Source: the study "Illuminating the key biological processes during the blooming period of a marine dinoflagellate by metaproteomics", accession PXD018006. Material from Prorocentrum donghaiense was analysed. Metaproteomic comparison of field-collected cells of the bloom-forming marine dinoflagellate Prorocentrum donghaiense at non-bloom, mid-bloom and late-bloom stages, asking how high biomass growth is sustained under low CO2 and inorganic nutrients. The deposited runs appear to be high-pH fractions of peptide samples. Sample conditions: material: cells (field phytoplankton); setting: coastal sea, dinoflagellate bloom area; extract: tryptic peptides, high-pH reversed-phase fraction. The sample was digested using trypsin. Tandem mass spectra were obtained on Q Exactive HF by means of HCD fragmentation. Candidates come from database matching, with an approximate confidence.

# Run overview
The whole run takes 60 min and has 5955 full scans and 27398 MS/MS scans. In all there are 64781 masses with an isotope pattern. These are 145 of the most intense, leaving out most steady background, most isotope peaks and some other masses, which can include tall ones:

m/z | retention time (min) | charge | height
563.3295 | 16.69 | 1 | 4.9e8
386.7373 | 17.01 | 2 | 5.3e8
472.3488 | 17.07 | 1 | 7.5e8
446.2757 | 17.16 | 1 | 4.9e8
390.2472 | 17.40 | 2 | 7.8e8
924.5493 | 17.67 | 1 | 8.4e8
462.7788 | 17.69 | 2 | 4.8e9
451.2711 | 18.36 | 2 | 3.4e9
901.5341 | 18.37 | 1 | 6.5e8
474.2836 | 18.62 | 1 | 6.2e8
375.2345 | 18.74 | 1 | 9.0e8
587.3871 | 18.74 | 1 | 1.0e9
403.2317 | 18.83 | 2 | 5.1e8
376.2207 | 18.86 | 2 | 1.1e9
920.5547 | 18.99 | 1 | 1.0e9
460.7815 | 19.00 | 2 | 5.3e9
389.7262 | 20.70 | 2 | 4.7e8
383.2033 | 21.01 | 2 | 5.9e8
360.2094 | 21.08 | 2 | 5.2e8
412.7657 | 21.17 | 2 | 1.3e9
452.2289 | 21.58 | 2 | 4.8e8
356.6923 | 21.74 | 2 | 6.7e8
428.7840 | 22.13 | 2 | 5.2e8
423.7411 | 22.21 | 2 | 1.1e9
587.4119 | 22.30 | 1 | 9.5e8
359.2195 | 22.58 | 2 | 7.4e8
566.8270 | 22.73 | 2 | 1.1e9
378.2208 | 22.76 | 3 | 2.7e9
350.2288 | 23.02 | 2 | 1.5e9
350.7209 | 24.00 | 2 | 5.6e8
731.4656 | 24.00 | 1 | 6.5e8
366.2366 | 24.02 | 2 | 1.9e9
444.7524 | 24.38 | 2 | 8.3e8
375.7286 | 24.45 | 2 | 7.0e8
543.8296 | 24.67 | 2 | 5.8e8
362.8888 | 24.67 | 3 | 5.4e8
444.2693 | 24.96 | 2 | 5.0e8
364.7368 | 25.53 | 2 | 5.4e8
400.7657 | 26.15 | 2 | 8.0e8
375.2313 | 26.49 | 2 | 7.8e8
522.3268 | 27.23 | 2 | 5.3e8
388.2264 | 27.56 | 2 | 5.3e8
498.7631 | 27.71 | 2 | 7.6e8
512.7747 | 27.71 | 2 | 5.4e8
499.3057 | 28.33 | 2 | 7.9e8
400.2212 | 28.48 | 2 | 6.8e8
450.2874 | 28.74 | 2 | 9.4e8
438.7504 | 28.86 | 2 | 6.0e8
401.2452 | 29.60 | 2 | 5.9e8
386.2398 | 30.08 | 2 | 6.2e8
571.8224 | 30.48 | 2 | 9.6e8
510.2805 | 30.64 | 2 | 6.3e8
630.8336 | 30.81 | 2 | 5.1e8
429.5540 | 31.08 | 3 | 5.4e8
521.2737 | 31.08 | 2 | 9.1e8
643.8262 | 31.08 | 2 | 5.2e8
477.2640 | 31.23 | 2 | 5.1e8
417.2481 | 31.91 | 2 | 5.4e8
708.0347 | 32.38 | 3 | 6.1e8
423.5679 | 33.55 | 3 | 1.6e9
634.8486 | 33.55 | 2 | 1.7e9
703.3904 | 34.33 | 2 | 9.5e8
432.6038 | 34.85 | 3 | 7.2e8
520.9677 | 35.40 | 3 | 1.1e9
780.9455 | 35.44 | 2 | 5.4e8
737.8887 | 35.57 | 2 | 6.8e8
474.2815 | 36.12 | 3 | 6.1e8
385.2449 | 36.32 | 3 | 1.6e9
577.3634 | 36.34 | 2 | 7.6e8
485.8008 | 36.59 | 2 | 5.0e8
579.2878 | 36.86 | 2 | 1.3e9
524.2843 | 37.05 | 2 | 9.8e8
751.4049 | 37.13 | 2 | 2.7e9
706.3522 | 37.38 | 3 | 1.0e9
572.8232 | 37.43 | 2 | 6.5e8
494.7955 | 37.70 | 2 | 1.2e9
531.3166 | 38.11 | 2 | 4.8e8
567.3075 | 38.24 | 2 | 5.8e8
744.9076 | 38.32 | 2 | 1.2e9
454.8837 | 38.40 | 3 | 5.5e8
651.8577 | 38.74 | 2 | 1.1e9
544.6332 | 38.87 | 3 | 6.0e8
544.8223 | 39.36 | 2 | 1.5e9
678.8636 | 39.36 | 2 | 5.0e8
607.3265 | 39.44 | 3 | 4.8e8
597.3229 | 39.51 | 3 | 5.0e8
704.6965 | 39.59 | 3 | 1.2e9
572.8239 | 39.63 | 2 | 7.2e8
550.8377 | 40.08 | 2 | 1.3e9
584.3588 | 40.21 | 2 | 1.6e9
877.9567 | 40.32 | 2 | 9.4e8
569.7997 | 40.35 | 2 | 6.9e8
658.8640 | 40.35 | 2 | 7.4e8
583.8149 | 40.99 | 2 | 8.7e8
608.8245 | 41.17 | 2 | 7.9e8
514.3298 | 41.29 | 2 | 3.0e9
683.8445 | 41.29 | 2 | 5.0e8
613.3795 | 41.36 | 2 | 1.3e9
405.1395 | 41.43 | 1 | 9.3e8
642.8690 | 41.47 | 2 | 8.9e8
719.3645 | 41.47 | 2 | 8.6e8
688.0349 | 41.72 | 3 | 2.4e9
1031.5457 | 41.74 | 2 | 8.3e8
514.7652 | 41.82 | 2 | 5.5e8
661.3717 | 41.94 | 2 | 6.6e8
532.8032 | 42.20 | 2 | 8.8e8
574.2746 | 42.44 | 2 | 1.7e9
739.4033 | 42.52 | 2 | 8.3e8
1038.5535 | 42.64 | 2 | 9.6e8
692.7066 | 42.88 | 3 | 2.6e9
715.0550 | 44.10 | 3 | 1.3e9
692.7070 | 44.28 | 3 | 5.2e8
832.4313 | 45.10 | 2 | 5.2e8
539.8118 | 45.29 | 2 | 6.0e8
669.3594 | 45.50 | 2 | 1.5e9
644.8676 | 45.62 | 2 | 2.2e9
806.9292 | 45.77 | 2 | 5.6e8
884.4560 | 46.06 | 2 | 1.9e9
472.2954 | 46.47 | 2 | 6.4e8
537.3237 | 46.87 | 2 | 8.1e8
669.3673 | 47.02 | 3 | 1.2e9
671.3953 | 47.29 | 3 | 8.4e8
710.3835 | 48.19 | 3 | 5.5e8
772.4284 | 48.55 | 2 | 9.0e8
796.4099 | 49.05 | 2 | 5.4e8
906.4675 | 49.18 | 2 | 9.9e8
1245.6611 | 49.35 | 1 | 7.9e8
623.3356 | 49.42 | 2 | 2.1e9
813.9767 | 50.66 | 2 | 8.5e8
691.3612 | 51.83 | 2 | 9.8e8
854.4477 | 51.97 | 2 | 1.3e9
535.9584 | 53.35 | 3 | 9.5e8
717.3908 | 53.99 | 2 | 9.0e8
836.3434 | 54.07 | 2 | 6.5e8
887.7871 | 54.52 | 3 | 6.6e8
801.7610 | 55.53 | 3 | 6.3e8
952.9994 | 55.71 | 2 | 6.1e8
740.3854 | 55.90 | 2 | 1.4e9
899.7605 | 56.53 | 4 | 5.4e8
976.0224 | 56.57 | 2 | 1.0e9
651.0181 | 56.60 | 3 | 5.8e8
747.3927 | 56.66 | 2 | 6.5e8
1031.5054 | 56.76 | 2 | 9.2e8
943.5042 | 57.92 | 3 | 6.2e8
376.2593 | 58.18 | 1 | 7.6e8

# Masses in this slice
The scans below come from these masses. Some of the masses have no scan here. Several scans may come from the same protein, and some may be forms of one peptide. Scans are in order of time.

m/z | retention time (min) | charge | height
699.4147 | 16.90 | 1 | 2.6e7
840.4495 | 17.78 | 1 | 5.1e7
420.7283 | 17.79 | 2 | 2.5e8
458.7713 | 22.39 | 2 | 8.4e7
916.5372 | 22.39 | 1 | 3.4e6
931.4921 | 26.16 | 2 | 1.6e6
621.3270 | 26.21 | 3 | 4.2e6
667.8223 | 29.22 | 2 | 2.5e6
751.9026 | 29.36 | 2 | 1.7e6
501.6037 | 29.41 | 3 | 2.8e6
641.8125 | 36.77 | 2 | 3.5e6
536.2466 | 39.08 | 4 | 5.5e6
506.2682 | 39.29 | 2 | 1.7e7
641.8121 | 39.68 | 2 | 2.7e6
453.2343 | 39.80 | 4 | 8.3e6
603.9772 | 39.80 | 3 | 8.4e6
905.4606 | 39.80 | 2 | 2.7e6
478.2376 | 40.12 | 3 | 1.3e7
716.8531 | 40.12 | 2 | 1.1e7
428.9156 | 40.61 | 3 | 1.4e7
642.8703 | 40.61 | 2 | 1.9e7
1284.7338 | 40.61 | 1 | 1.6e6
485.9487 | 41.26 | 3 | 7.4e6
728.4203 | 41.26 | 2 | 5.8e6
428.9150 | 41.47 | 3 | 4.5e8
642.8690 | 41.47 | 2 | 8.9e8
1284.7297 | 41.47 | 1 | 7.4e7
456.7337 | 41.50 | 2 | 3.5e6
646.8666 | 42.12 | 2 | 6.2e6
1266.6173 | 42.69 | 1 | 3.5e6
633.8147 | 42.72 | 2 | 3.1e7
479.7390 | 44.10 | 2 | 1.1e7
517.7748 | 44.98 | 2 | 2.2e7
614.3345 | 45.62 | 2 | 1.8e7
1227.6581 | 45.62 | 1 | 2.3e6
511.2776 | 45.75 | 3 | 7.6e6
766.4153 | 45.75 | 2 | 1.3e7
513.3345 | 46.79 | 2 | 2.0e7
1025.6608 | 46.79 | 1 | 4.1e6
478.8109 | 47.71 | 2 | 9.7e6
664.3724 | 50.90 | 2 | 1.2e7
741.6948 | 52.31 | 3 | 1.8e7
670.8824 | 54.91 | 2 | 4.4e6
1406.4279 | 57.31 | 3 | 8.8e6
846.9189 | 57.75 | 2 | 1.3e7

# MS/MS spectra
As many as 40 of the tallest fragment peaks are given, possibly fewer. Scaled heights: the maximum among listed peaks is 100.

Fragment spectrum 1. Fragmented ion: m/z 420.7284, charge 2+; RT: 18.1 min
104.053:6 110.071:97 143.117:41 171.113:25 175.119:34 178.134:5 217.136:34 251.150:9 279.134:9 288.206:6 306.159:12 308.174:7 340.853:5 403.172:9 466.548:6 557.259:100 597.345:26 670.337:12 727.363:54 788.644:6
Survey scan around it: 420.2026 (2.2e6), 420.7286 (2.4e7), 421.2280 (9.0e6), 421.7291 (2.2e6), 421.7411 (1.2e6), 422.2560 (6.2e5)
Top hit: LGLHNMR
Confidence: strong
Assignments: [(104.05, "immonium M"), (110.07, "immonium H"), (143.12, "a2"), (171.11, "b2"), (175.12, "y1"), (251.15, "internal LH"), (279.13, "y4²⁺"), (306.16, "y2"), (403.17, "y3-NH3"), (557.26, "y4"), (670.34, "y5"), (727.36, "y6")]

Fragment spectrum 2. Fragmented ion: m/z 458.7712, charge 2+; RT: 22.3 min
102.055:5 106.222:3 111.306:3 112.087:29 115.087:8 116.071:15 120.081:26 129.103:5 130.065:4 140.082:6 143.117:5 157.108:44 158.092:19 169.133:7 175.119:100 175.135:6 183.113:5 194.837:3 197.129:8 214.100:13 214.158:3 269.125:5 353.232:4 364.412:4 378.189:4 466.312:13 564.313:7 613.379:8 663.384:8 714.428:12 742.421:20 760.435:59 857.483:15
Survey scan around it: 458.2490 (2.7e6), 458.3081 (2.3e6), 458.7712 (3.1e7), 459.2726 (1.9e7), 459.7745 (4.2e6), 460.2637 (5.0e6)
Top hit: RPVLFER
Confidence: very strong
Assignments: [(102.06, "immonium E"), (112.09, "immonium R-NH3"), (120.08, "immonium F"), (157.11, "y1-H2O"), (158.09, "y1-NH3"), (169.13, "internal PV-CO"), (175.12, "y1"), (197.13, "internal PV"), (353.23, "b3"), (466.31, "b4"), (564.31, "y4"), (613.38, "b5"), (663.38, "y5"), (714.43, "a6"), (742.42, "b6"), (760.44, "y6")]

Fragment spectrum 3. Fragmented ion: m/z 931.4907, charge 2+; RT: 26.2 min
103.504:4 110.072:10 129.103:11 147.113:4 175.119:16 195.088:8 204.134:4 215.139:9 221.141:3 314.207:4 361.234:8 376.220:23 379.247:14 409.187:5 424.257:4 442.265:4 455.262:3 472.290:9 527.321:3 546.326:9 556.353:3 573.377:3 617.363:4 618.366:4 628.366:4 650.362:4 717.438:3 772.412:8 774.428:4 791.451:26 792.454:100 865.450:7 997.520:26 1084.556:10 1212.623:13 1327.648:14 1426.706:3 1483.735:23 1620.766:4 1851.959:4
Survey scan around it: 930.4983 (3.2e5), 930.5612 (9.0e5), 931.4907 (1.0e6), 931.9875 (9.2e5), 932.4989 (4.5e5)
Top hit: KIHGVDQSPGAGGWPTVR
Confidence: very strong
Assignments: [(110.07, "immonium H"), (175.12, "y1"), (195.09, "internal HG"), (361.23, "b3-H2O"), (379.25, "b3"), (409.19, "internal HGVD"), (455.26, "y4-NH3"), (472.29, "y4"), (650.36, "b6"), (772.41, "y7"), (865.45, "b8"), (997.52, "y10"), (1084.56, "y11"), (1212.62, "y12"), (1327.65, "y13"), (1426.71, "y14"), (1483.74, "y15"), (1620.77, "y16")]

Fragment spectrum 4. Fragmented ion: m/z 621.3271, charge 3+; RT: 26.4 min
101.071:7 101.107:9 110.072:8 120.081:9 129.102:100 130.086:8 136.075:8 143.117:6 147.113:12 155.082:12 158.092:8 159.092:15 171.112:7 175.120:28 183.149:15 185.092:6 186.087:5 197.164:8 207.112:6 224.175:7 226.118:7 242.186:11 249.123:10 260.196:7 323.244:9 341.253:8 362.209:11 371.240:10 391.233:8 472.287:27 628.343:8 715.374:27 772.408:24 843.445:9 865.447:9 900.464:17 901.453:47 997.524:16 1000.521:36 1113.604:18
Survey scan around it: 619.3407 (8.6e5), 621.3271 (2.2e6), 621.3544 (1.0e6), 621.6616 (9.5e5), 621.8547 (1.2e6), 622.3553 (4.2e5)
The same neutral mass as scan 3, in a different charge state and at about the same time. Recurring here: scan 3's b8, y1, y4, y7 and y10.
Top hit: KIHGVDQSPGAGGWPTVR
Confidence: strong
Assignments: [(101.07, "immonium Q"), (101.11, "a1"), (110.07, "immonium H"), (158.09, "y1-NH3"), (159.09, "immonium W"), (175.12, "y1"), (186.09, "internal GAG"), (224.18, "b2-H2O"), (226.12, "internal PGA"), (242.19, "b2"), (472.29, "y4"), (772.41, "y7"), (843.45, "y8"), (865.45, "b8"), (900.46, "y9"), (997.52, "y10")]

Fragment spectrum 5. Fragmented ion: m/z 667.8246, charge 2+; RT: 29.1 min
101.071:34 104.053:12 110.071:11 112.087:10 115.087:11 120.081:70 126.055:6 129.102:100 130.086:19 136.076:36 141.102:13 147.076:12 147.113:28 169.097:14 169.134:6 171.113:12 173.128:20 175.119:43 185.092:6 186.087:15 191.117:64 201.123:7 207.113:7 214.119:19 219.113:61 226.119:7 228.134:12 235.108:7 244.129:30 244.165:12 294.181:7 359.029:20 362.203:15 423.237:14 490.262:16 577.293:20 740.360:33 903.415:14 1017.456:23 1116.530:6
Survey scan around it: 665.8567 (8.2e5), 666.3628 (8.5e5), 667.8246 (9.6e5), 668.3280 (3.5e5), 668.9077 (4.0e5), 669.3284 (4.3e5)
Top hit: AFVNYYSGATGGK
Confidence: very strong
Assignments: [(120.08, "immonium F"), (129.10, "y1-H2O"), (130.09, "y1-NH3"), (136.08, "immonium Y"), (147.11, "y1"), (191.12, "a2"), (214.12, "internal VN"), (219.11, "b2"), (244.13, "y3-NH3"), (362.20, "y4"), (490.26, "y6"), (577.29, "y7"), (740.36, "y8"), (903.42, "y9"), (1017.46, "y10"), (1116.53, "y11")]

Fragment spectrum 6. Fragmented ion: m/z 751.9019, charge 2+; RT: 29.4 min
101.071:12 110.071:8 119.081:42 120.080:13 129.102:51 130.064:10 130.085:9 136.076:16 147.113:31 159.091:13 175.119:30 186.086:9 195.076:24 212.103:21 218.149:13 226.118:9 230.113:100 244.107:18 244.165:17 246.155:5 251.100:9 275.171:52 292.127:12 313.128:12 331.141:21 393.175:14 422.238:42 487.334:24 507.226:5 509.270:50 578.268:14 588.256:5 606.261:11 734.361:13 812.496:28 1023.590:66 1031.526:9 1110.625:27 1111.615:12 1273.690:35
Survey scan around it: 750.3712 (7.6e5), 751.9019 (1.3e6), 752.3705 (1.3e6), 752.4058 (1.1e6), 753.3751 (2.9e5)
Top hit: TQYSPNPLDKIAR
Confidence: very strong
Assignments: [(101.07, "immonium Q"), (136.08, "immonium Y"), (175.12, "y1"), (212.10, "b2-H2O"), (230.11, "b2"), (246.16, "y2"), (251.10, "internal YS"), (292.13, "internal QY"), (393.18, "b3"), (422.24, "internal PNPL"), (487.33, "y4"), (812.50, "y7"), (1023.59, "y9"), (1110.63, "y10"), (1273.69, "y11")]

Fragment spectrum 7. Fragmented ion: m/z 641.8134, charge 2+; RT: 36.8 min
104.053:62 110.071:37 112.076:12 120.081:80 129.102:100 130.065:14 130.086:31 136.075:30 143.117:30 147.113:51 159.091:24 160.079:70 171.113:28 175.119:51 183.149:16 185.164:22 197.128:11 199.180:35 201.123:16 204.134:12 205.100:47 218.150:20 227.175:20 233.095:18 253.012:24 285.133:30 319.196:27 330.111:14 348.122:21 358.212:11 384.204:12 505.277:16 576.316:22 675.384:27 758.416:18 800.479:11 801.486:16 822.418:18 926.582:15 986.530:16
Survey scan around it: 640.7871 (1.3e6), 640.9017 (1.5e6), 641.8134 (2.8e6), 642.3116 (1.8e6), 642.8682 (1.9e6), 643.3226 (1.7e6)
Top hit: MTDLM(+15.99)VAWTAK
Confidence: very strong
Assignments: [(104.05, "immonium M"), (129.10, "y1-H2O"), (130.09, "y1-NH3"), (147.11, "y1"), (159.09, "immonium W"), (201.12, "y2-NH3"), (205.10, "a2"), (218.15, "y2"), (233.10, "b2"), (319.20, "y3"), (330.11, "b3-H2O"), (348.12, "b3"), (505.28, "y4"), (576.32, "y5"), (675.38, "y6"), (758.42, "y7-CH4SO"), (822.42, "y7"), (986.53, "y9-CH4SO")]

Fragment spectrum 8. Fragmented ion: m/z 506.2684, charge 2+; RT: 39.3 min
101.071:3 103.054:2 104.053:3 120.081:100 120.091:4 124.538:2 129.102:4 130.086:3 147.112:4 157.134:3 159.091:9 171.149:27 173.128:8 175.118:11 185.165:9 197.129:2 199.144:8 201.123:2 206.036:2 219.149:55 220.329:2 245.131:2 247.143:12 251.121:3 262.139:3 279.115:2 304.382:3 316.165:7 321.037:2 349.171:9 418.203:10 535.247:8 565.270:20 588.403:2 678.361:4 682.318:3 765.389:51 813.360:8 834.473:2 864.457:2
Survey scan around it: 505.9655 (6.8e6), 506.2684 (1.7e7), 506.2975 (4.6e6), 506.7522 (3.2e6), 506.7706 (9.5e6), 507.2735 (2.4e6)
Top hit: FVSLFGGER
Confidence: strong
Assignments: [(120.08, "immonium F"), (173.13, "internal SL-CO"), (175.12, "y1"), (201.12, "internal SL"), (219.15, "a2"), (247.14, "b2"), (316.17, "b3-H2O"), (418.20, "y4"), (565.27, "y5"), (678.36, "y6"), (765.39, "y7"), (864.46, "y8")]

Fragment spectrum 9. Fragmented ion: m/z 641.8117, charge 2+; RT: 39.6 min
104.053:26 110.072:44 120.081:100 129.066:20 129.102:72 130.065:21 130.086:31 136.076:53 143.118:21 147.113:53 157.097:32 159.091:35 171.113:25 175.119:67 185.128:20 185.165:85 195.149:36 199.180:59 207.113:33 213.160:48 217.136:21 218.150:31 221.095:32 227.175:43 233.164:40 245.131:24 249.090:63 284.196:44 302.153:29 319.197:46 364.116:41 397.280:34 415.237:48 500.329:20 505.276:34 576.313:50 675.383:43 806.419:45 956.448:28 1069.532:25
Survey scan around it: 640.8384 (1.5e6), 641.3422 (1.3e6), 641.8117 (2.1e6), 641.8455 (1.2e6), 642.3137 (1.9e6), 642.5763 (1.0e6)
The same precursor as scan 7, but 3 min later. A modification may sit on another residue here, which would move the fragments between the two sites. Recurring here: scan 7's y1, y2, y3, y4, y5 and y6.
Top hit: M(+15.99)TDLMVAWTAK
Confidence: very strong
Assignments: [(104.05, "immonium M"), (129.10, "y1-H2O"), (130.09, "y1-NH3"), (147.11, "y1"), (159.09, "immonium W"), (218.15, "y2"), (221.10, "a2"), (249.09, "b2"), (302.15, "internal MVA"), (319.20, "y3"), (364.12, "b3"), (415.24, "internal LMVA"), (505.28, "y4"), (576.31, "y5"), (675.38, "y6"), (806.42, "y7")]

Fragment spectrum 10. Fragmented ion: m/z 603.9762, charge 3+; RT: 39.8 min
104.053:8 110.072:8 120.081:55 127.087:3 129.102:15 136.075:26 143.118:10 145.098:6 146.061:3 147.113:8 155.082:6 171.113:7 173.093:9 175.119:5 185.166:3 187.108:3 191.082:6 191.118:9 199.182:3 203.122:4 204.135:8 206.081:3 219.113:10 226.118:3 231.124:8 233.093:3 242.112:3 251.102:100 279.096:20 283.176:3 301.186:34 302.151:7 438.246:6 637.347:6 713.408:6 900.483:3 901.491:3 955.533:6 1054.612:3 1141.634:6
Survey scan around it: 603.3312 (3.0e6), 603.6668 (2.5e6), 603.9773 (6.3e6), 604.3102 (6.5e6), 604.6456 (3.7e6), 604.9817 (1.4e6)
Top hit: DYFATASVELFKHPGK
Confidence: very strong
Assignments: [(110.07, "immonium H"), (120.08, "immonium F"), (127.09, "internal PG-CO"), (129.10, "y1-H2O"), (136.08, "immonium Y"), (145.10, "internal AT-CO"), (147.11, "y1"), (155.08, "internal PG"), (173.09, "internal AT"), (187.11, "y2-NH3"), (191.12, "internal FA-CO"), (204.14, "y2"), (219.11, "internal FA"), (251.10, "a2"), (279.10, "b2"), (283.18, "y3-H2O"), (301.19, "y3"), (438.25, "y4"), (713.41, "y6"), (955.53, "y8"), (1054.61, "y9"), (1141.63, "y10")]

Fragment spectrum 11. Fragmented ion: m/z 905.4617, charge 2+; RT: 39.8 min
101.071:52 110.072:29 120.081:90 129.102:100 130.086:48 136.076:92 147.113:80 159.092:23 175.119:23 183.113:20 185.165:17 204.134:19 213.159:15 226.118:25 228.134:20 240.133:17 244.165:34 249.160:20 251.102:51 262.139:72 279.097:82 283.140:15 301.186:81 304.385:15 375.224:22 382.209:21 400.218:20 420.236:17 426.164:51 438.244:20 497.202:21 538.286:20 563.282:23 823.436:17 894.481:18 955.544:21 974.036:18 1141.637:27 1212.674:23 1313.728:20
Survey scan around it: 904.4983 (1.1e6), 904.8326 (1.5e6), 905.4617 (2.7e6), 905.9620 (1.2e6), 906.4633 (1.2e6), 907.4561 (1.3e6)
The same neutral mass as scan 10, at another charge and at about the same time. Recurring here: scan 10's b2, y1, y2, y3, y4, y8 and y10.
Top hit: DYFATASVELFKHPGK
Confidence: very strong
Assignments: [(110.07, "immonium H"), (120.08, "immonium F"), (129.10, "y1-H2O"), (130.09, "y1-NH3"), (136.08, "immonium Y"), (147.11, "y1"), (204.13, "y2"), (251.10, "a2"), (279.10, "b2"), (301.19, "y3"), (420.24, "y4-H2O"), (426.16, "b3"), (438.24, "y4"), (497.20, "b4"), (955.54, "y8"), (1141.64, "y10"), (1212.67, "y11"), (1313.73, "y12")]

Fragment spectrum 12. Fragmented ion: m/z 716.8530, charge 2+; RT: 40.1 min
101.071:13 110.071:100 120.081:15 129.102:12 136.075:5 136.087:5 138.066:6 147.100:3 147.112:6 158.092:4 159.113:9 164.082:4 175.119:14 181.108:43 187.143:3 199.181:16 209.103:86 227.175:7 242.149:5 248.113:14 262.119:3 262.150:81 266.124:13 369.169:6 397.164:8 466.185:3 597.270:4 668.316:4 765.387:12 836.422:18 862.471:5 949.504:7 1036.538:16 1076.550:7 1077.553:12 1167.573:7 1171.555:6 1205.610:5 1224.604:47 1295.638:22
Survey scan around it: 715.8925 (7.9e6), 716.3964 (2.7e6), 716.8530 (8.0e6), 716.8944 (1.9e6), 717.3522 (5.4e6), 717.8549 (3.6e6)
Top hit: HAGMSIAGFLADSR
Confidence: very strong
Assignments: [(110.07, "immonium H"), (120.08, "immonium F"), (158.09, "y1-NH3"), (175.12, "y1"), (181.11, "a2"), (209.10, "b2"), (242.15, "internal IAG"), (248.11, "b3-H2O"), (262.15, "y2"), (266.12, "b3"), (369.17, "a4"), (397.16, "b4"), (466.19, "b5-H2O"), (668.32, "b7"), (765.39, "y7"), (836.42, "y8"), (949.50, "y9"), (1036.54, "y10"), (1167.57, "y11"), (1171.56, "b12"), (1224.60, "y12"), (1295.64, "y13")]

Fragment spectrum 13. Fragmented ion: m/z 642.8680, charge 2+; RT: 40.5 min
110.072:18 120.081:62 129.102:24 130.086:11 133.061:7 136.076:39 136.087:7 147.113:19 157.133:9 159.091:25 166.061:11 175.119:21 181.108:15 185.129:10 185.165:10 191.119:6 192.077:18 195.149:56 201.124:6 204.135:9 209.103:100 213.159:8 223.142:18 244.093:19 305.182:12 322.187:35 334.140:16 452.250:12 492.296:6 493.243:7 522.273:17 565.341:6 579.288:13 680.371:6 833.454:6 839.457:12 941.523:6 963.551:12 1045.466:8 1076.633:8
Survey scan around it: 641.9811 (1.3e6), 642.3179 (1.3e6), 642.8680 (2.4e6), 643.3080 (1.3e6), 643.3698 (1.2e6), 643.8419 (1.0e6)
Top hit: AHIVALDIFTGK
Confidence: very strong
Assignments: [(110.07, "immonium H"), (120.08, "immonium F"), (129.10, "y1-H2O"), (130.09, "y1-NH3"), (147.11, "y1"), (157.13, "internal AL-CO"), (181.11, "a2"), (185.13, "internal AL"), (185.17, "internal IV-CO"), (204.14, "y2"), (209.10, "b2"), (213.16, "internal IV"), (305.18, "y3"), (322.19, "b3"), (452.25, "y4"), (492.30, "b5"), (963.55, "y9"), (1076.63, "y10")]

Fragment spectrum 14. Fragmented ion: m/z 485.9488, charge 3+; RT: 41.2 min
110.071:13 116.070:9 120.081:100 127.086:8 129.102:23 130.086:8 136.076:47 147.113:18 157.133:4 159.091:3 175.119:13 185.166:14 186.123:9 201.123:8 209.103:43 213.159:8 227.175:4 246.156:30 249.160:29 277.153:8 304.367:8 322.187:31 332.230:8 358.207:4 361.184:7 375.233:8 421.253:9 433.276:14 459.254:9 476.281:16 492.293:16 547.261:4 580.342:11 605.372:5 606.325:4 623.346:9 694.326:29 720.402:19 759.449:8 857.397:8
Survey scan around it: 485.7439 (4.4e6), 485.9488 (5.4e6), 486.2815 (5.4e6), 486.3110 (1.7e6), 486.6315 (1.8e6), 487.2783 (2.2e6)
Compared with scan 13, the neutral mass is about 171.10 Da heavier. Recurring here: scan 13's b2, b3, b5 and y1. Shifted by that mass: scan 13's y2 to 375.23 (y3 here), y3 to 476.28 (y4 here), y4 to 623.35 (y5 here).
Top hit: AHIVALDIFTGK(+43.01)K
Confidence: strong
Assignments: [(110.07, "immonium H"), (120.08, "immonium F"), (129.10, "y1-H2O"), (130.09, "y1-NH3"), (147.11, "y1"), (185.17, "internal IV-CO"), (209.10, "b2"), (213.16, "internal IV"), (322.19, "b3"), (358.21, "y3-NH3"), (375.23, "y3"), (421.25, "b4"), (459.25, "y4-NH3"), (476.28, "y4"), (492.29, "b5"), (605.37, "b6"), (606.33, "y5-NH3"), (623.35, "y5"), (720.40, "b7")]

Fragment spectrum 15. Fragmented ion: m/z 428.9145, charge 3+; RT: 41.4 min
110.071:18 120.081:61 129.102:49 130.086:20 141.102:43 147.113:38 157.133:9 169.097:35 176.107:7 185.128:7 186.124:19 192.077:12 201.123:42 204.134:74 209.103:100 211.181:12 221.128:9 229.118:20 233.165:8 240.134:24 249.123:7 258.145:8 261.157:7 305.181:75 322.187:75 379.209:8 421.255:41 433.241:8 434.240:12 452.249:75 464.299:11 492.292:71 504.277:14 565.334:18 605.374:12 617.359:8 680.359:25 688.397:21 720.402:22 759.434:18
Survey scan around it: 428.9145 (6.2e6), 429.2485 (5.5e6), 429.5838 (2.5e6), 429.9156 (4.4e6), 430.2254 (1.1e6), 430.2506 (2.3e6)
Same neutral mass as scan 13, in a different charge state. The peaks in common include scan 13's b2, b3, b5, y1, y2, y3 and y4.
Top hit: AHIVALDIFTGK
Confidence: very strong
Assignments: [(110.07, "immonium H"), (120.08, "immonium F"), (129.10, "y1-H2O"), (130.09, "y1-NH3"), (147.11, "y1"), (157.13, "internal AL-CO"), (185.13, "internal AL"), (186.12, "y2-H2O"), (201.12, "internal LD-CO"), (204.13, "y2"), (209.10, "b2"), (221.13, "internal FT-CO"), (229.12, "internal LD"), (233.17, "internal IF-CO"), (249.12, "internal FT"), (261.16, "internal IF"), (305.18, "y3"), (322.19, "b3"), (421.26, "b4"), (434.24, "y4-H2O"), (452.25, "y4"), (464.30, "a5"), (492.29, "b5"), (565.33, "y5"), (605.37, "b6"), (680.36, "y6"), (720.40, "b7")]

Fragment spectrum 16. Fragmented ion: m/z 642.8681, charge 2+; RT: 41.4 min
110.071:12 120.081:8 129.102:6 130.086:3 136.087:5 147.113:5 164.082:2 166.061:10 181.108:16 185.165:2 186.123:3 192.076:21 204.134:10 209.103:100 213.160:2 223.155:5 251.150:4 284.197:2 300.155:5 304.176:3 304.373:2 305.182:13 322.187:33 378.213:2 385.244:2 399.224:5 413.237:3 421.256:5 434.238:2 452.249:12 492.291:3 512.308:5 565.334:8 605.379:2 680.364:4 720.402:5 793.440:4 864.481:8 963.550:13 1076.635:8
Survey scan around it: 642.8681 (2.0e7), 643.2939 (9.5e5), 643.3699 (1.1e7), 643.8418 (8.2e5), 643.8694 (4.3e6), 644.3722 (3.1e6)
Same neutral mass as scan 15, at another charge and at about the same time. Shared peaks include that scan's b6, b7, y1, y2, y3, y4, y5 and y6.
Top hit: AHIVALDIFTGK
Confidence: very strong
Assignments: [(110.07, "immonium H"), (120.08, "immonium F"), (129.10, "y1-H2O"), (130.09, "y1-NH3"), (147.11, "y1"), (181.11, "a2"), (185.17, "internal IV-CO"), (186.12, "y2-H2O"), (204.13, "y2"), (209.10, "b2"), (213.16, "internal IV"), (223.16, "internal HI-CO"), (251.15, "internal HI"), (284.20, "internal IVA"), (300.16, "internal ALD"), (304.18, "b3-H2O"), (305.18, "y3"), (322.19, "b3"), (399.22, "internal VALD"), (413.24, "internal ALDI"), (421.26, "b4"), (434.24, "y4-H2O"), (452.25, "y4"), (492.29, "b5"), (565.33, "y5"), (605.38, "b6"), (680.36, "y6"), (720.40, "b7"), (793.44, "y7"), (864.48, "y8"), (963.55, "y9"), (1076.64, "y10")]

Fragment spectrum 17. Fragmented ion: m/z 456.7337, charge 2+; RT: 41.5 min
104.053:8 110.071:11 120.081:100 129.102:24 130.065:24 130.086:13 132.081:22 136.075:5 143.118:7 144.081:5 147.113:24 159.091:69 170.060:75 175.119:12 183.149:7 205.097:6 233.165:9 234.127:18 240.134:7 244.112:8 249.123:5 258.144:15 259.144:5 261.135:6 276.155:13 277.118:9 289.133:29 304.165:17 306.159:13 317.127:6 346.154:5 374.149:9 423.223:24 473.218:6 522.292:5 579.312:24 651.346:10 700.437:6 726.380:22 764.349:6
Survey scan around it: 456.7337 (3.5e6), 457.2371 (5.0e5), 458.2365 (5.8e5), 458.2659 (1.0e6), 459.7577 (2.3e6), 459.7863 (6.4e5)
Top hit: WFGVFEK
Confidence: very strong
Assignments: [(120.08, "immonium F"), (129.10, "y1-H2O"), (130.09, "y1-NH3"), (147.11, "y1"), (159.09, "immonium W"), (205.10, "internal FG"), (249.12, "internal FE-CO"), (258.14, "y2-H2O"), (276.16, "y2"), (277.12, "internal FE"), (304.17, "internal FGV"), (306.16, "a2"), (423.22, "y3"), (522.29, "y4"), (579.31, "y5"), (726.38, "y6")]

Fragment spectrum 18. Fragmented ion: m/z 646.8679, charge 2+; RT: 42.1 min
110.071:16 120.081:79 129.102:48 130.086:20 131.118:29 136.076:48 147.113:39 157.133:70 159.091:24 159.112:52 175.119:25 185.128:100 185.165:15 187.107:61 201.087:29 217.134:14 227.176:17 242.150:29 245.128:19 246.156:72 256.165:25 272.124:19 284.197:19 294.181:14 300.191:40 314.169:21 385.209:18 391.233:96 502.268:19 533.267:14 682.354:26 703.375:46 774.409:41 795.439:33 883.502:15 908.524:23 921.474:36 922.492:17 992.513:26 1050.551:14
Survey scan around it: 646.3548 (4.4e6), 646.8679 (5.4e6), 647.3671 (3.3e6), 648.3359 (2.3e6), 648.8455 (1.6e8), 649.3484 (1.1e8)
Top hit: LAAEILYQPFK
Confidence: very strong
Assignments: [(120.08, "immonium F"), (129.10, "y1-H2O"), (130.09, "y1-NH3"), (136.08, "immonium Y"), (147.11, "y1"), (157.13, "a2"), (185.13, "b2"), (201.09, "internal AE"), (217.13, "internal PF-CO"), (227.18, "internal IL"), (245.13, "internal PF"), (256.17, "b3"), (272.12, "internal AAE"), (294.18, "y2"), (314.17, "internal AEI"), (385.21, "b4"), (391.23, "y3"), (502.27, "y4-NH3"), (682.35, "y5"), (795.44, "y6"), (908.52, "y7")]

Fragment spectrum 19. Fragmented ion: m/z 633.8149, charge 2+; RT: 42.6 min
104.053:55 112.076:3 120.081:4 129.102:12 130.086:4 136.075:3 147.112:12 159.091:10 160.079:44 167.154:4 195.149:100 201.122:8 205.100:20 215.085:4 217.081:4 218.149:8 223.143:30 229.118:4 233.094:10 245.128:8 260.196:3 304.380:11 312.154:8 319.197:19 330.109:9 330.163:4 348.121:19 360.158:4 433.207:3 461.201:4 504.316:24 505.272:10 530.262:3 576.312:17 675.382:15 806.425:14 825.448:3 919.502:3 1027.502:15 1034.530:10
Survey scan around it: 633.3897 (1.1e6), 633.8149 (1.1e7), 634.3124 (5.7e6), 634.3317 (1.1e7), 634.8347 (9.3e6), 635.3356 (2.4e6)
Relative to scan 9, the neutral mass is about 15.99 Da lighter. Shared peaks include that scan's y1, y2, y3, y4, y5, y6 and y7. Moved by the same mass: that scan's b2 to 233.09, b3 to 348.12.
Top hit: MTDLMVAWTAK
Confidence: very strong
Assignments: [(104.05, "immonium M"), (129.10, "y1-H2O"), (130.09, "y1-NH3"), (147.11, "y1"), (159.09, "immonium W"), (201.12, "y2-NH3"), (205.10, "a2"), (215.09, "b2-H2O"), (217.08, "internal TD"), (218.15, "y2"), (229.12, "internal DL"), (233.09, "b2"), (245.13, "internal LM"), (312.15, "internal TDL-H2O"), (319.20, "y3"), (330.11, "b3-H2O"), (330.16, "internal TDL"), (348.12, "b3"), (360.16, "internal DLM"), (433.21, "a4"), (461.20, "b4"), (505.27, "y4"), (576.31, "y5"), (675.38, "y6"), (806.43, "y7"), (919.50, "y8"), (1034.53, "y9")]

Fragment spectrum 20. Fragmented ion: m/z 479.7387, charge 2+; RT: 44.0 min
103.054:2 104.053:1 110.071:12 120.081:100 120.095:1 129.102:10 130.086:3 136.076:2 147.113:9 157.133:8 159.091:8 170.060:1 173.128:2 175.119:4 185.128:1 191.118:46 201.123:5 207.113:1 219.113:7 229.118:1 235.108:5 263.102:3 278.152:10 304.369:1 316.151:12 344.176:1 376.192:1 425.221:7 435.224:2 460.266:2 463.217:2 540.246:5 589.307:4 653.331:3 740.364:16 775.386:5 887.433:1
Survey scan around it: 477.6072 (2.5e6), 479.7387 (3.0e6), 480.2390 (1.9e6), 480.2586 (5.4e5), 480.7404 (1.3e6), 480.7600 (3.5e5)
Top hit: AFSLDFMK
Confidence: very strong
Assignments: [(104.05, "immonium M"), (120.08, "immonium F"), (129.10, "y1-H2O"), (130.09, "y1-NH3"), (147.11, "y1"), (173.13, "internal SL-CO"), (191.12, "a2"), (201.12, "internal SL"), (207.11, "internal FS-CO"), (219.11, "b2"), (229.12, "internal LD"), (235.11, "internal FS"), (263.10, "internal DF"), (278.15, "y2"), (316.15, "internal SLD"), (425.22, "y3"), (463.22, "internal FSLD"), (540.25, "y4"), (653.33, "y5"), (740.36, "y6"), (887.43, "y7")]

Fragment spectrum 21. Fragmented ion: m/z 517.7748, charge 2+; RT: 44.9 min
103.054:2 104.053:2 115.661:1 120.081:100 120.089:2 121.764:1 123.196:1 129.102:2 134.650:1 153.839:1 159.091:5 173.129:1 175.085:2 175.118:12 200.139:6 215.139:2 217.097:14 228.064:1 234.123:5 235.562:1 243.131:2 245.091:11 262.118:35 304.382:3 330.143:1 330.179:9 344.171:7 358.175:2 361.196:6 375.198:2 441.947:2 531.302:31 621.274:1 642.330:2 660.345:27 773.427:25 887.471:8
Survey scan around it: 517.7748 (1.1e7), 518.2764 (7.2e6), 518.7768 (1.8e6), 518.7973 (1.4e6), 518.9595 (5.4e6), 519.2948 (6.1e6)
Top hit: FNIEGIWR
Confidence: very strong
Assignments: [(120.08, "immonium F"), (159.09, "immonium W"), (175.12, "y1"), (215.14, "internal IE-CO"), (234.12, "a2"), (243.13, "internal IE"), (245.09, "b2-NH3"), (262.12, "b2"), (344.17, "y2-NH3"), (358.18, "b3-NH3"), (361.20, "y2"), (375.20, "b3"), (531.30, "y4"), (642.33, "y5-H2O"), (660.35, "y5"), (773.43, "y6"), (887.47, "y7")]

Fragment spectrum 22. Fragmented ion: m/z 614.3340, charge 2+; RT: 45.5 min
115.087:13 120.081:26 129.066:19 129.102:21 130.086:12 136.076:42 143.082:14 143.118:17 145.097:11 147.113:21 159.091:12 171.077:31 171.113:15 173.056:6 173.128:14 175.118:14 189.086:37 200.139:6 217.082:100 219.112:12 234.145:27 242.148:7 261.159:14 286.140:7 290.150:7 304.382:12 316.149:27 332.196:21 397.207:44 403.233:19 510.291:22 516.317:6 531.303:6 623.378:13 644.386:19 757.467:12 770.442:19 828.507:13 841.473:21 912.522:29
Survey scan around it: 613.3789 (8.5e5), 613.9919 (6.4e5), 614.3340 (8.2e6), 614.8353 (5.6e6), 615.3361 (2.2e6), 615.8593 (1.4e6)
Top hit: TDVAAFLLYSK
Confidence: very strong
Assignments: [(115.09, "internal AA-CO"), (120.08, "immonium F"), (129.10, "y1-H2O"), (130.09, "y1-NH3"), (136.08, "immonium Y"), (143.08, "internal AA"), (143.12, "internal VA-CO"), (147.11, "y1"), (171.11, "internal VA"), (189.09, "a2"), (217.08, "b2"), (219.11, "internal AF"), (234.15, "y2"), (242.15, "internal VAA"), (261.16, "internal FL"), (286.14, "internal DVA"), (290.15, "internal AAF"), (316.15, "b3"), (332.20, "internal AFL"), (397.21, "y3"), (403.23, "internal AAFL"), (510.29, "y4"), (623.38, "y5"), (770.44, "y6"), (841.47, "y7"), (912.52, "y8")]

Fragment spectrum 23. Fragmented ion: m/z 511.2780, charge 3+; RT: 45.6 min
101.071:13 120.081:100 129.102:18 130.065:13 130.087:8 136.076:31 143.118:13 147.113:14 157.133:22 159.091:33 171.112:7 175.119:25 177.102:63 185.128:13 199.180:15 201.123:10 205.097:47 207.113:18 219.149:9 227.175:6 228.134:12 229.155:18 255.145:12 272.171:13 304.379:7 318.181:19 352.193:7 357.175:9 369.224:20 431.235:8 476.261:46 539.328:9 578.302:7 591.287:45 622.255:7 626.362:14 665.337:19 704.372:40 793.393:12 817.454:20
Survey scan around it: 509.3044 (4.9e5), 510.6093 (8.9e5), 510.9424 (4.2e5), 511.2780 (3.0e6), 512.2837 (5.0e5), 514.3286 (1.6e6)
Top hit: ALVQEVVQSFQQR
Confidence: very strong
Assignments: [(101.07, "immonium Q"), (120.08, "immonium F"), (157.13, "a2"), (175.12, "y1"), (185.13, "b2"), (357.18, "internal VQE"), (431.24, "y3"), (578.30, "y4"), (665.34, "y5"), (793.39, "y6")]

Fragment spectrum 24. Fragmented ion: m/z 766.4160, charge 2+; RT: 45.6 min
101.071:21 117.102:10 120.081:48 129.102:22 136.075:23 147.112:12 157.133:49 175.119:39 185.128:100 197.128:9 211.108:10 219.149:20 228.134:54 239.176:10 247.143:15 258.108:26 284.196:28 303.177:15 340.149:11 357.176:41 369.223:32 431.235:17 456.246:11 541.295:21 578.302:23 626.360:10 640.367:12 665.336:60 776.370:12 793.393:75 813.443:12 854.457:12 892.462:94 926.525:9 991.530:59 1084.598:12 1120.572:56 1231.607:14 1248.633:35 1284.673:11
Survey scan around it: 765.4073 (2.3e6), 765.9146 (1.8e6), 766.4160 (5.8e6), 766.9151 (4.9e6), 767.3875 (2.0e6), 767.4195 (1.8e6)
The same neutral mass as scan 23, at another charge and at about the same time. Recurring here: that scan's b2, y1, y3, y4, y5 and y6.
Top hit: ALVQEVVQSFQQR
Confidence: very strong
Assignments: [(101.07, "immonium Q"), (120.08, "immonium F"), (157.13, "a2"), (175.12, "y1"), (185.13, "b2"), (228.13, "internal VQ"), (258.11, "internal QE"), (284.20, "b3"), (303.18, "y2"), (357.18, "internal VQE"), (431.24, "y3"), (456.25, "internal VQEV"), (541.30, "b5"), (578.30, "y4"), (640.37, "b6"), (665.34, "y5"), (776.37, "y6-NH3"), (793.39, "y6"), (892.46, "y7"), (991.53, "y8"), (1120.57, "y9"), (1231.61, "y10-NH3"), (1248.63, "y10")]

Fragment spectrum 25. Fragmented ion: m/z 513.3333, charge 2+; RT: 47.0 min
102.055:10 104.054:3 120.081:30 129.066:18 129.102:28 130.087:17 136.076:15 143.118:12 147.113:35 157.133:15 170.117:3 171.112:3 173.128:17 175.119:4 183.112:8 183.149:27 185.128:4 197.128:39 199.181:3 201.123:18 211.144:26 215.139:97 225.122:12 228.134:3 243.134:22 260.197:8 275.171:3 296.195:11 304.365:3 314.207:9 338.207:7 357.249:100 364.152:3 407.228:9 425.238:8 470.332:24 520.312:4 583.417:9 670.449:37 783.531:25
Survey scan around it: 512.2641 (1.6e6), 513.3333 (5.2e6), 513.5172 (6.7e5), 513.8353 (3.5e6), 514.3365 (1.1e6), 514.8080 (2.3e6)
Top hit: EILSILPIK
Confidence: very strong
Assignments: [(102.06, "a1"), (129.10, "y1-H2O"), (130.09, "y1-NH3"), (147.11, "y1"), (173.13, "internal LS-CO"), (183.11, "internal LS-H2O"), (183.15, "internal LP-CO"), (201.12, "internal LS"), (211.14, "internal LP"), (215.14, "a2"), (225.12, "b2-H2O"), (243.13, "b2"), (260.20, "y2"), (296.20, "internal ILS-H2O"), (314.21, "internal ILS"), (338.21, "b3-H2O"), (357.25, "y3"), (425.24, "b4-H2O"), (470.33, "y4"), (583.42, "y5"), (670.45, "y6"), (783.53, "y7")]

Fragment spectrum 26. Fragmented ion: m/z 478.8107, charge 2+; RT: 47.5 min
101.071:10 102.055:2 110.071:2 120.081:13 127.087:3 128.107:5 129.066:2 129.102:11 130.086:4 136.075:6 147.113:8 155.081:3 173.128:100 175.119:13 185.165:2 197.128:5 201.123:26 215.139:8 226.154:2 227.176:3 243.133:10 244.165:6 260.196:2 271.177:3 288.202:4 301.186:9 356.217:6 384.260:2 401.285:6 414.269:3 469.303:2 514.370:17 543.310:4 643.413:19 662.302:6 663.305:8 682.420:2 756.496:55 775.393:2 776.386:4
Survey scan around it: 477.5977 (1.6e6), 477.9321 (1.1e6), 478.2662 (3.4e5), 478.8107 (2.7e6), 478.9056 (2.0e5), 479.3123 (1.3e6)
Top hit: TVLELLIR
Confidence: very strong
Assignments: [(102.06, "immonium E"), (173.13, "a2"), (175.12, "y1"), (201.12, "b2"), (215.14, "internal LE-CO"), (227.18, "internal LL"), (243.13, "internal LE"), (271.18, "y2-NH3"), (288.20, "y2"), (356.22, "internal LEL"), (384.26, "y3-NH3"), (401.29, "y3"), (469.30, "internal LELL"), (514.37, "y4"), (643.41, "y5"), (756.50, "y6")]

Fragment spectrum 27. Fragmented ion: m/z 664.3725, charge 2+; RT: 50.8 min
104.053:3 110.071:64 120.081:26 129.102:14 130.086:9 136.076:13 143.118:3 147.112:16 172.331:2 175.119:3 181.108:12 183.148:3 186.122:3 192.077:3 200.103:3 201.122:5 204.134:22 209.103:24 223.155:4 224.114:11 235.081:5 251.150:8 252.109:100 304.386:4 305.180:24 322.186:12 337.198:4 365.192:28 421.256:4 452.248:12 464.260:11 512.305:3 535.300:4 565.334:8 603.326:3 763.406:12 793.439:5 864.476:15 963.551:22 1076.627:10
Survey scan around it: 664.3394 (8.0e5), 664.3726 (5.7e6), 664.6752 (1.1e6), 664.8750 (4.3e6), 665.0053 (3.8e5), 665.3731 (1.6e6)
Relative to scan 15, the neutral mass is about 43.01 Da heavier. Recurring here: scan 15's y1, y2, y3, y4 and y5. Shifted by that mass: that scan's b2 to 252.11, b3 to 365.19, b4 to 464.26, b5 to 535.30, b7 to 763.41.
Top hit: (+43.01)-AHIVALDIFTGK
Confidence: strong
Assignments: [(110.07, "immonium H"), (120.08, "immonium F"), (129.10, "y1-H2O"), (130.09, "y1-NH3"), (147.11, "y1"), (186.12, "y2-H2O"), (204.13, "y2"), (223.16, "internal HI-CO"), (224.11, "a2"), (251.15, "internal HI"), (252.11, "b2"), (305.18, "y3"), (337.20, "a3"), (365.19, "b3"), (421.26, "internal HIVA"), (452.25, "y4"), (464.26, "b4"), (535.30, "b5"), (565.33, "y5"), (763.41, "b7"), (793.44, "y7"), (864.48, "y8"), (963.55, "y9"), (1076.63, "y10")]

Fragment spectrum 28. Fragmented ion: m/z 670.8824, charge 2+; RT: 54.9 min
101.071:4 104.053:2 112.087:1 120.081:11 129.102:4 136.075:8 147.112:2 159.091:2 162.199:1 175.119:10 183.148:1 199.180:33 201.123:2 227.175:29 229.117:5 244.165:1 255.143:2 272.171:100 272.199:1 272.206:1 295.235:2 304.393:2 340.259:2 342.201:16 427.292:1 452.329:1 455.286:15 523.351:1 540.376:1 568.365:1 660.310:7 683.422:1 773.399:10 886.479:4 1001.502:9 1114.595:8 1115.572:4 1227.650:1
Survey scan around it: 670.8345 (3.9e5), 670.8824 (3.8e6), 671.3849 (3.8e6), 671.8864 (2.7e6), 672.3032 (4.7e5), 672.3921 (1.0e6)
Top hit: LLIDILWSDPR
Confidence: very strong
Assignments: [(112.09, "immonium R-NH3"), (159.09, "immonium W"), (175.12, "y1"), (199.18, "a2"), (201.12, "internal ID-CO"), (227.18, "b2"), (229.12, "internal ID"), (255.14, "y2-NH3"), (272.17, "y2"), (340.26, "b3"), (342.20, "internal LID"), (427.29, "a4"), (455.29, "b4"), (540.38, "a5"), (568.37, "b5"), (660.31, "y5"), (773.40, "y6"), (886.48, "y7"), (1001.50, "y8"), (1114.60, "y9")]

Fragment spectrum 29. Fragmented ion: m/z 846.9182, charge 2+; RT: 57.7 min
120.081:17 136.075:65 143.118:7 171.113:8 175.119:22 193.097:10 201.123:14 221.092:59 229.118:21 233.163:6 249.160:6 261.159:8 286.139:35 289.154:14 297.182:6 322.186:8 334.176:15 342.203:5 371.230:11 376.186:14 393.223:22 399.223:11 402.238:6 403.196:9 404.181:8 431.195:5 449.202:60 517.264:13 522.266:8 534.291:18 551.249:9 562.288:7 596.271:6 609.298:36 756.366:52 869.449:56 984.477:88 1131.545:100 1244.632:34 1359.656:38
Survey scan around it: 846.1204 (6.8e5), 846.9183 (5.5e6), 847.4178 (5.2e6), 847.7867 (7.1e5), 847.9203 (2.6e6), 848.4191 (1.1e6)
Top hit: unidentified

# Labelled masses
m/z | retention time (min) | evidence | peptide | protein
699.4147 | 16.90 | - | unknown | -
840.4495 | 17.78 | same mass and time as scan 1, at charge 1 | LGLHNMR | ADP-ribosylation factor 6 (A0ABN9RL37)
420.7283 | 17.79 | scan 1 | LGLHNMR | ADP-ribosylation factor 6 (A0ABN9RL37)
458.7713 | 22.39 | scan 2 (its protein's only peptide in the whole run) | RPVLFER | Uncharacterized protein (A0ABN9TJC8) (rests on one peptide)
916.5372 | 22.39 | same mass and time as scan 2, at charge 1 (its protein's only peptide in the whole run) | RPVLFER | Uncharacterized protein (A0ABN9TJC8) (rests on one peptide)
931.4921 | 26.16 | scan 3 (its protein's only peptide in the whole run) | KIHGVDQSPGAGGWPTVR | Uncharacterized protein (A0ABN9YIH1) (rests on one peptide)
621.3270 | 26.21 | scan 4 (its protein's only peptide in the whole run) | KIHGVDQSPGAGGWPTVR | Uncharacterized protein (A0ABN9YIH1) (rests on one peptide)
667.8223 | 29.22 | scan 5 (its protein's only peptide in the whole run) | AFVNYYSGATGGK | Uncharacterized protein (A0ABN9UQ77) (rests on one peptide)
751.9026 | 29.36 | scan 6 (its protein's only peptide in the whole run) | TQYSPNPLDKIAR | Apple domain-containing protein (A0ABN9X3L7) (rests on one peptide)
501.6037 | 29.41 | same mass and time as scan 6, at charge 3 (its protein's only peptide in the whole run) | TQYSPNPLDKIAR | Apple domain-containing protein (A0ABN9X3L7) (rests on one peptide)
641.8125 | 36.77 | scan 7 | MTDLM(+15.99)VAWTAK | phosphoglucomutase (alpha-D-glucose-1,6-bisphosphate-dependent) (A0ABN9Y2K1)
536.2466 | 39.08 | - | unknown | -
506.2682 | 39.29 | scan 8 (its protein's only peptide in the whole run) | FVSLFGGER | Selenoprotein O (A0ABN9TZ74) (rests on one peptide)
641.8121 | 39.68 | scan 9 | M(+15.99)TDLMVAWTAK | phosphoglucomutase (alpha-D-glucose-1,6-bisphosphate-dependent) (A0ABN9Y2K1)
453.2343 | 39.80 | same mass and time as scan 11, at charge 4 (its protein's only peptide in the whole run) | DYFATASVELFKHPGK | Uncharacterized protein (A0ABN9XPG7) (rests on one peptide)
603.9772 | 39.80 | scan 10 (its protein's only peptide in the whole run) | DYFATASVELFKHPGK | Uncharacterized protein (A0ABN9XPG7) (rests on one peptide)
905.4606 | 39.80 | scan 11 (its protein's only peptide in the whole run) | DYFATASVELFKHPGK | Uncharacterized protein (A0ABN9XPG7) (rests on one peptide)
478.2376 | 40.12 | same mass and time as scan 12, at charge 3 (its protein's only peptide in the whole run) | HAGMSIAGFLADSR | Proteasome subunit alpha type (A0ABN9W500) (rests on one peptide)
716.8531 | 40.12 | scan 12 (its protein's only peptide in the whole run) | HAGMSIAGFLADSR | Proteasome subunit alpha type (A0ABN9W500) (rests on one peptide)
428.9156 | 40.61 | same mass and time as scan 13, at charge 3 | AHIVALDIFTGK | Translation initiation factor 5A C-terminal domain-containing protein (A0ABN9PDB6)
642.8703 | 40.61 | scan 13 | AHIVALDIFTGK | Translation initiation factor 5A C-terminal domain-containing protein (A0ABN9PDB6)
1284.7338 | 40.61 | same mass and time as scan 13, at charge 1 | AHIVALDIFTGK | Translation initiation factor 5A C-terminal domain-containing protein (A0ABN9PDB6)
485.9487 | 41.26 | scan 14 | AHIVALDIFTGK(+43.01)K | Translation initiation factor 5A C-terminal domain-containing protein (A0ABN9PDB6)
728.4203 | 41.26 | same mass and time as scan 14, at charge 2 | AHIVALDIFTGK(+43.01)K | Translation initiation factor 5A C-terminal domain-containing protein (A0ABN9PDB6)
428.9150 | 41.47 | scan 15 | AHIVALDIFTGK | Translation initiation factor 5A C-terminal domain-containing protein (A0ABN9PDB6)
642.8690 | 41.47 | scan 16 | AHIVALDIFTGK | Translation initiation factor 5A C-terminal domain-containing protein (A0ABN9PDB6)
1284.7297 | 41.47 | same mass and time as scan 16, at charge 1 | AHIVALDIFTGK | Translation initiation factor 5A C-terminal domain-containing protein (A0ABN9PDB6)
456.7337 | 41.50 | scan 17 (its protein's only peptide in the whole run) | WFGVFEK | GST C-terminal domain-containing protein (A0ABN9VB81) (rests on one peptide)
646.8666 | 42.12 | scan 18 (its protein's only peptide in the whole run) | LAAEILYQPFK | RNA helicase (A0ABN9UA33) (rests on one peptide)
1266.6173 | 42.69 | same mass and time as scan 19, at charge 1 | MTDLMVAWTAK | phosphoglucomutase (alpha-D-glucose-1,6-bisphosphate-dependent) (A0ABN9Y2K1)
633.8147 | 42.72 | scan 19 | MTDLMVAWTAK | phosphoglucomutase (alpha-D-glucose-1,6-bisphosphate-dependent) (A0ABN9Y2K1)
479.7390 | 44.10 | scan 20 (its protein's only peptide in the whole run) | AFSLDFMK | Carboxypeptidase (A0ABN9QVX1) (rests on one peptide)
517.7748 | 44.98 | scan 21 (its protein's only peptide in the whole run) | FNIEGIWR | Uncharacterized protein (A0ABN9TDS1) (rests on one peptide)
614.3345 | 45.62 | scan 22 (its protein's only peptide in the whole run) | TDVAAFLLYSK | Uncharacterized protein (A0ABN9WFC4) (rests on one peptide)
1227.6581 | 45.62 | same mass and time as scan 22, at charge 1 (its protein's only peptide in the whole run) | TDVAAFLLYSK | Uncharacterized protein (A0ABN9WFC4) (rests on one peptide)
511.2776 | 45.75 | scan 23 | ALVQEVVQSFQQR | Uncharacterized protein (A0ABN9YCA1)
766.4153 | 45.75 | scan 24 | ALVQEVVQSFQQR | Uncharacterized protein (A0ABN9YCA1)
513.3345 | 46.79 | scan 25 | EILSILPIK | Uncharacterized protein (A0ABN9YCA1)
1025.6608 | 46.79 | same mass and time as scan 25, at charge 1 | EILSILPIK | Uncharacterized protein (A0ABN9YCA1)
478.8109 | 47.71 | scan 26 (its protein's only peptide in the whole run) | TVLELLIR | Aminotransferase class I/classII large domain-containing protein (A0ABN9WWL4) (rests on one peptide)
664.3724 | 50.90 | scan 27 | (+43.01)-AHIVALDIFTGK | Translation initiation factor 5A C-terminal domain-containing protein (A0ABN9PDB6)
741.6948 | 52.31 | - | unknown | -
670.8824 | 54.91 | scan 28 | LLIDILWSDPR | Serine/threonine-protein phosphatase (A0ABN9WG58)
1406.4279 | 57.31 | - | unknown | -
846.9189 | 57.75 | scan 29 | unknown | -

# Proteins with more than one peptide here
- Scans 13, 14, 15, 16 and 27: 2 peptides of Translation initiation factor 5A C-terminal domain-containing protein (PCOR1329_LOCUS1381, A0ABN9PDB6, Prorocentrum cordatum). These scans cover residues 58-70 of its 621 residues.
- Scans 23, 24 and 25: 2 peptides of Uncharacterized protein (PCOR1329_LOCUS83561, A0ABN9YCA1, Prorocentrum cordatum). These scans cover residues 307-315 and 581-593 of its 2172 residues.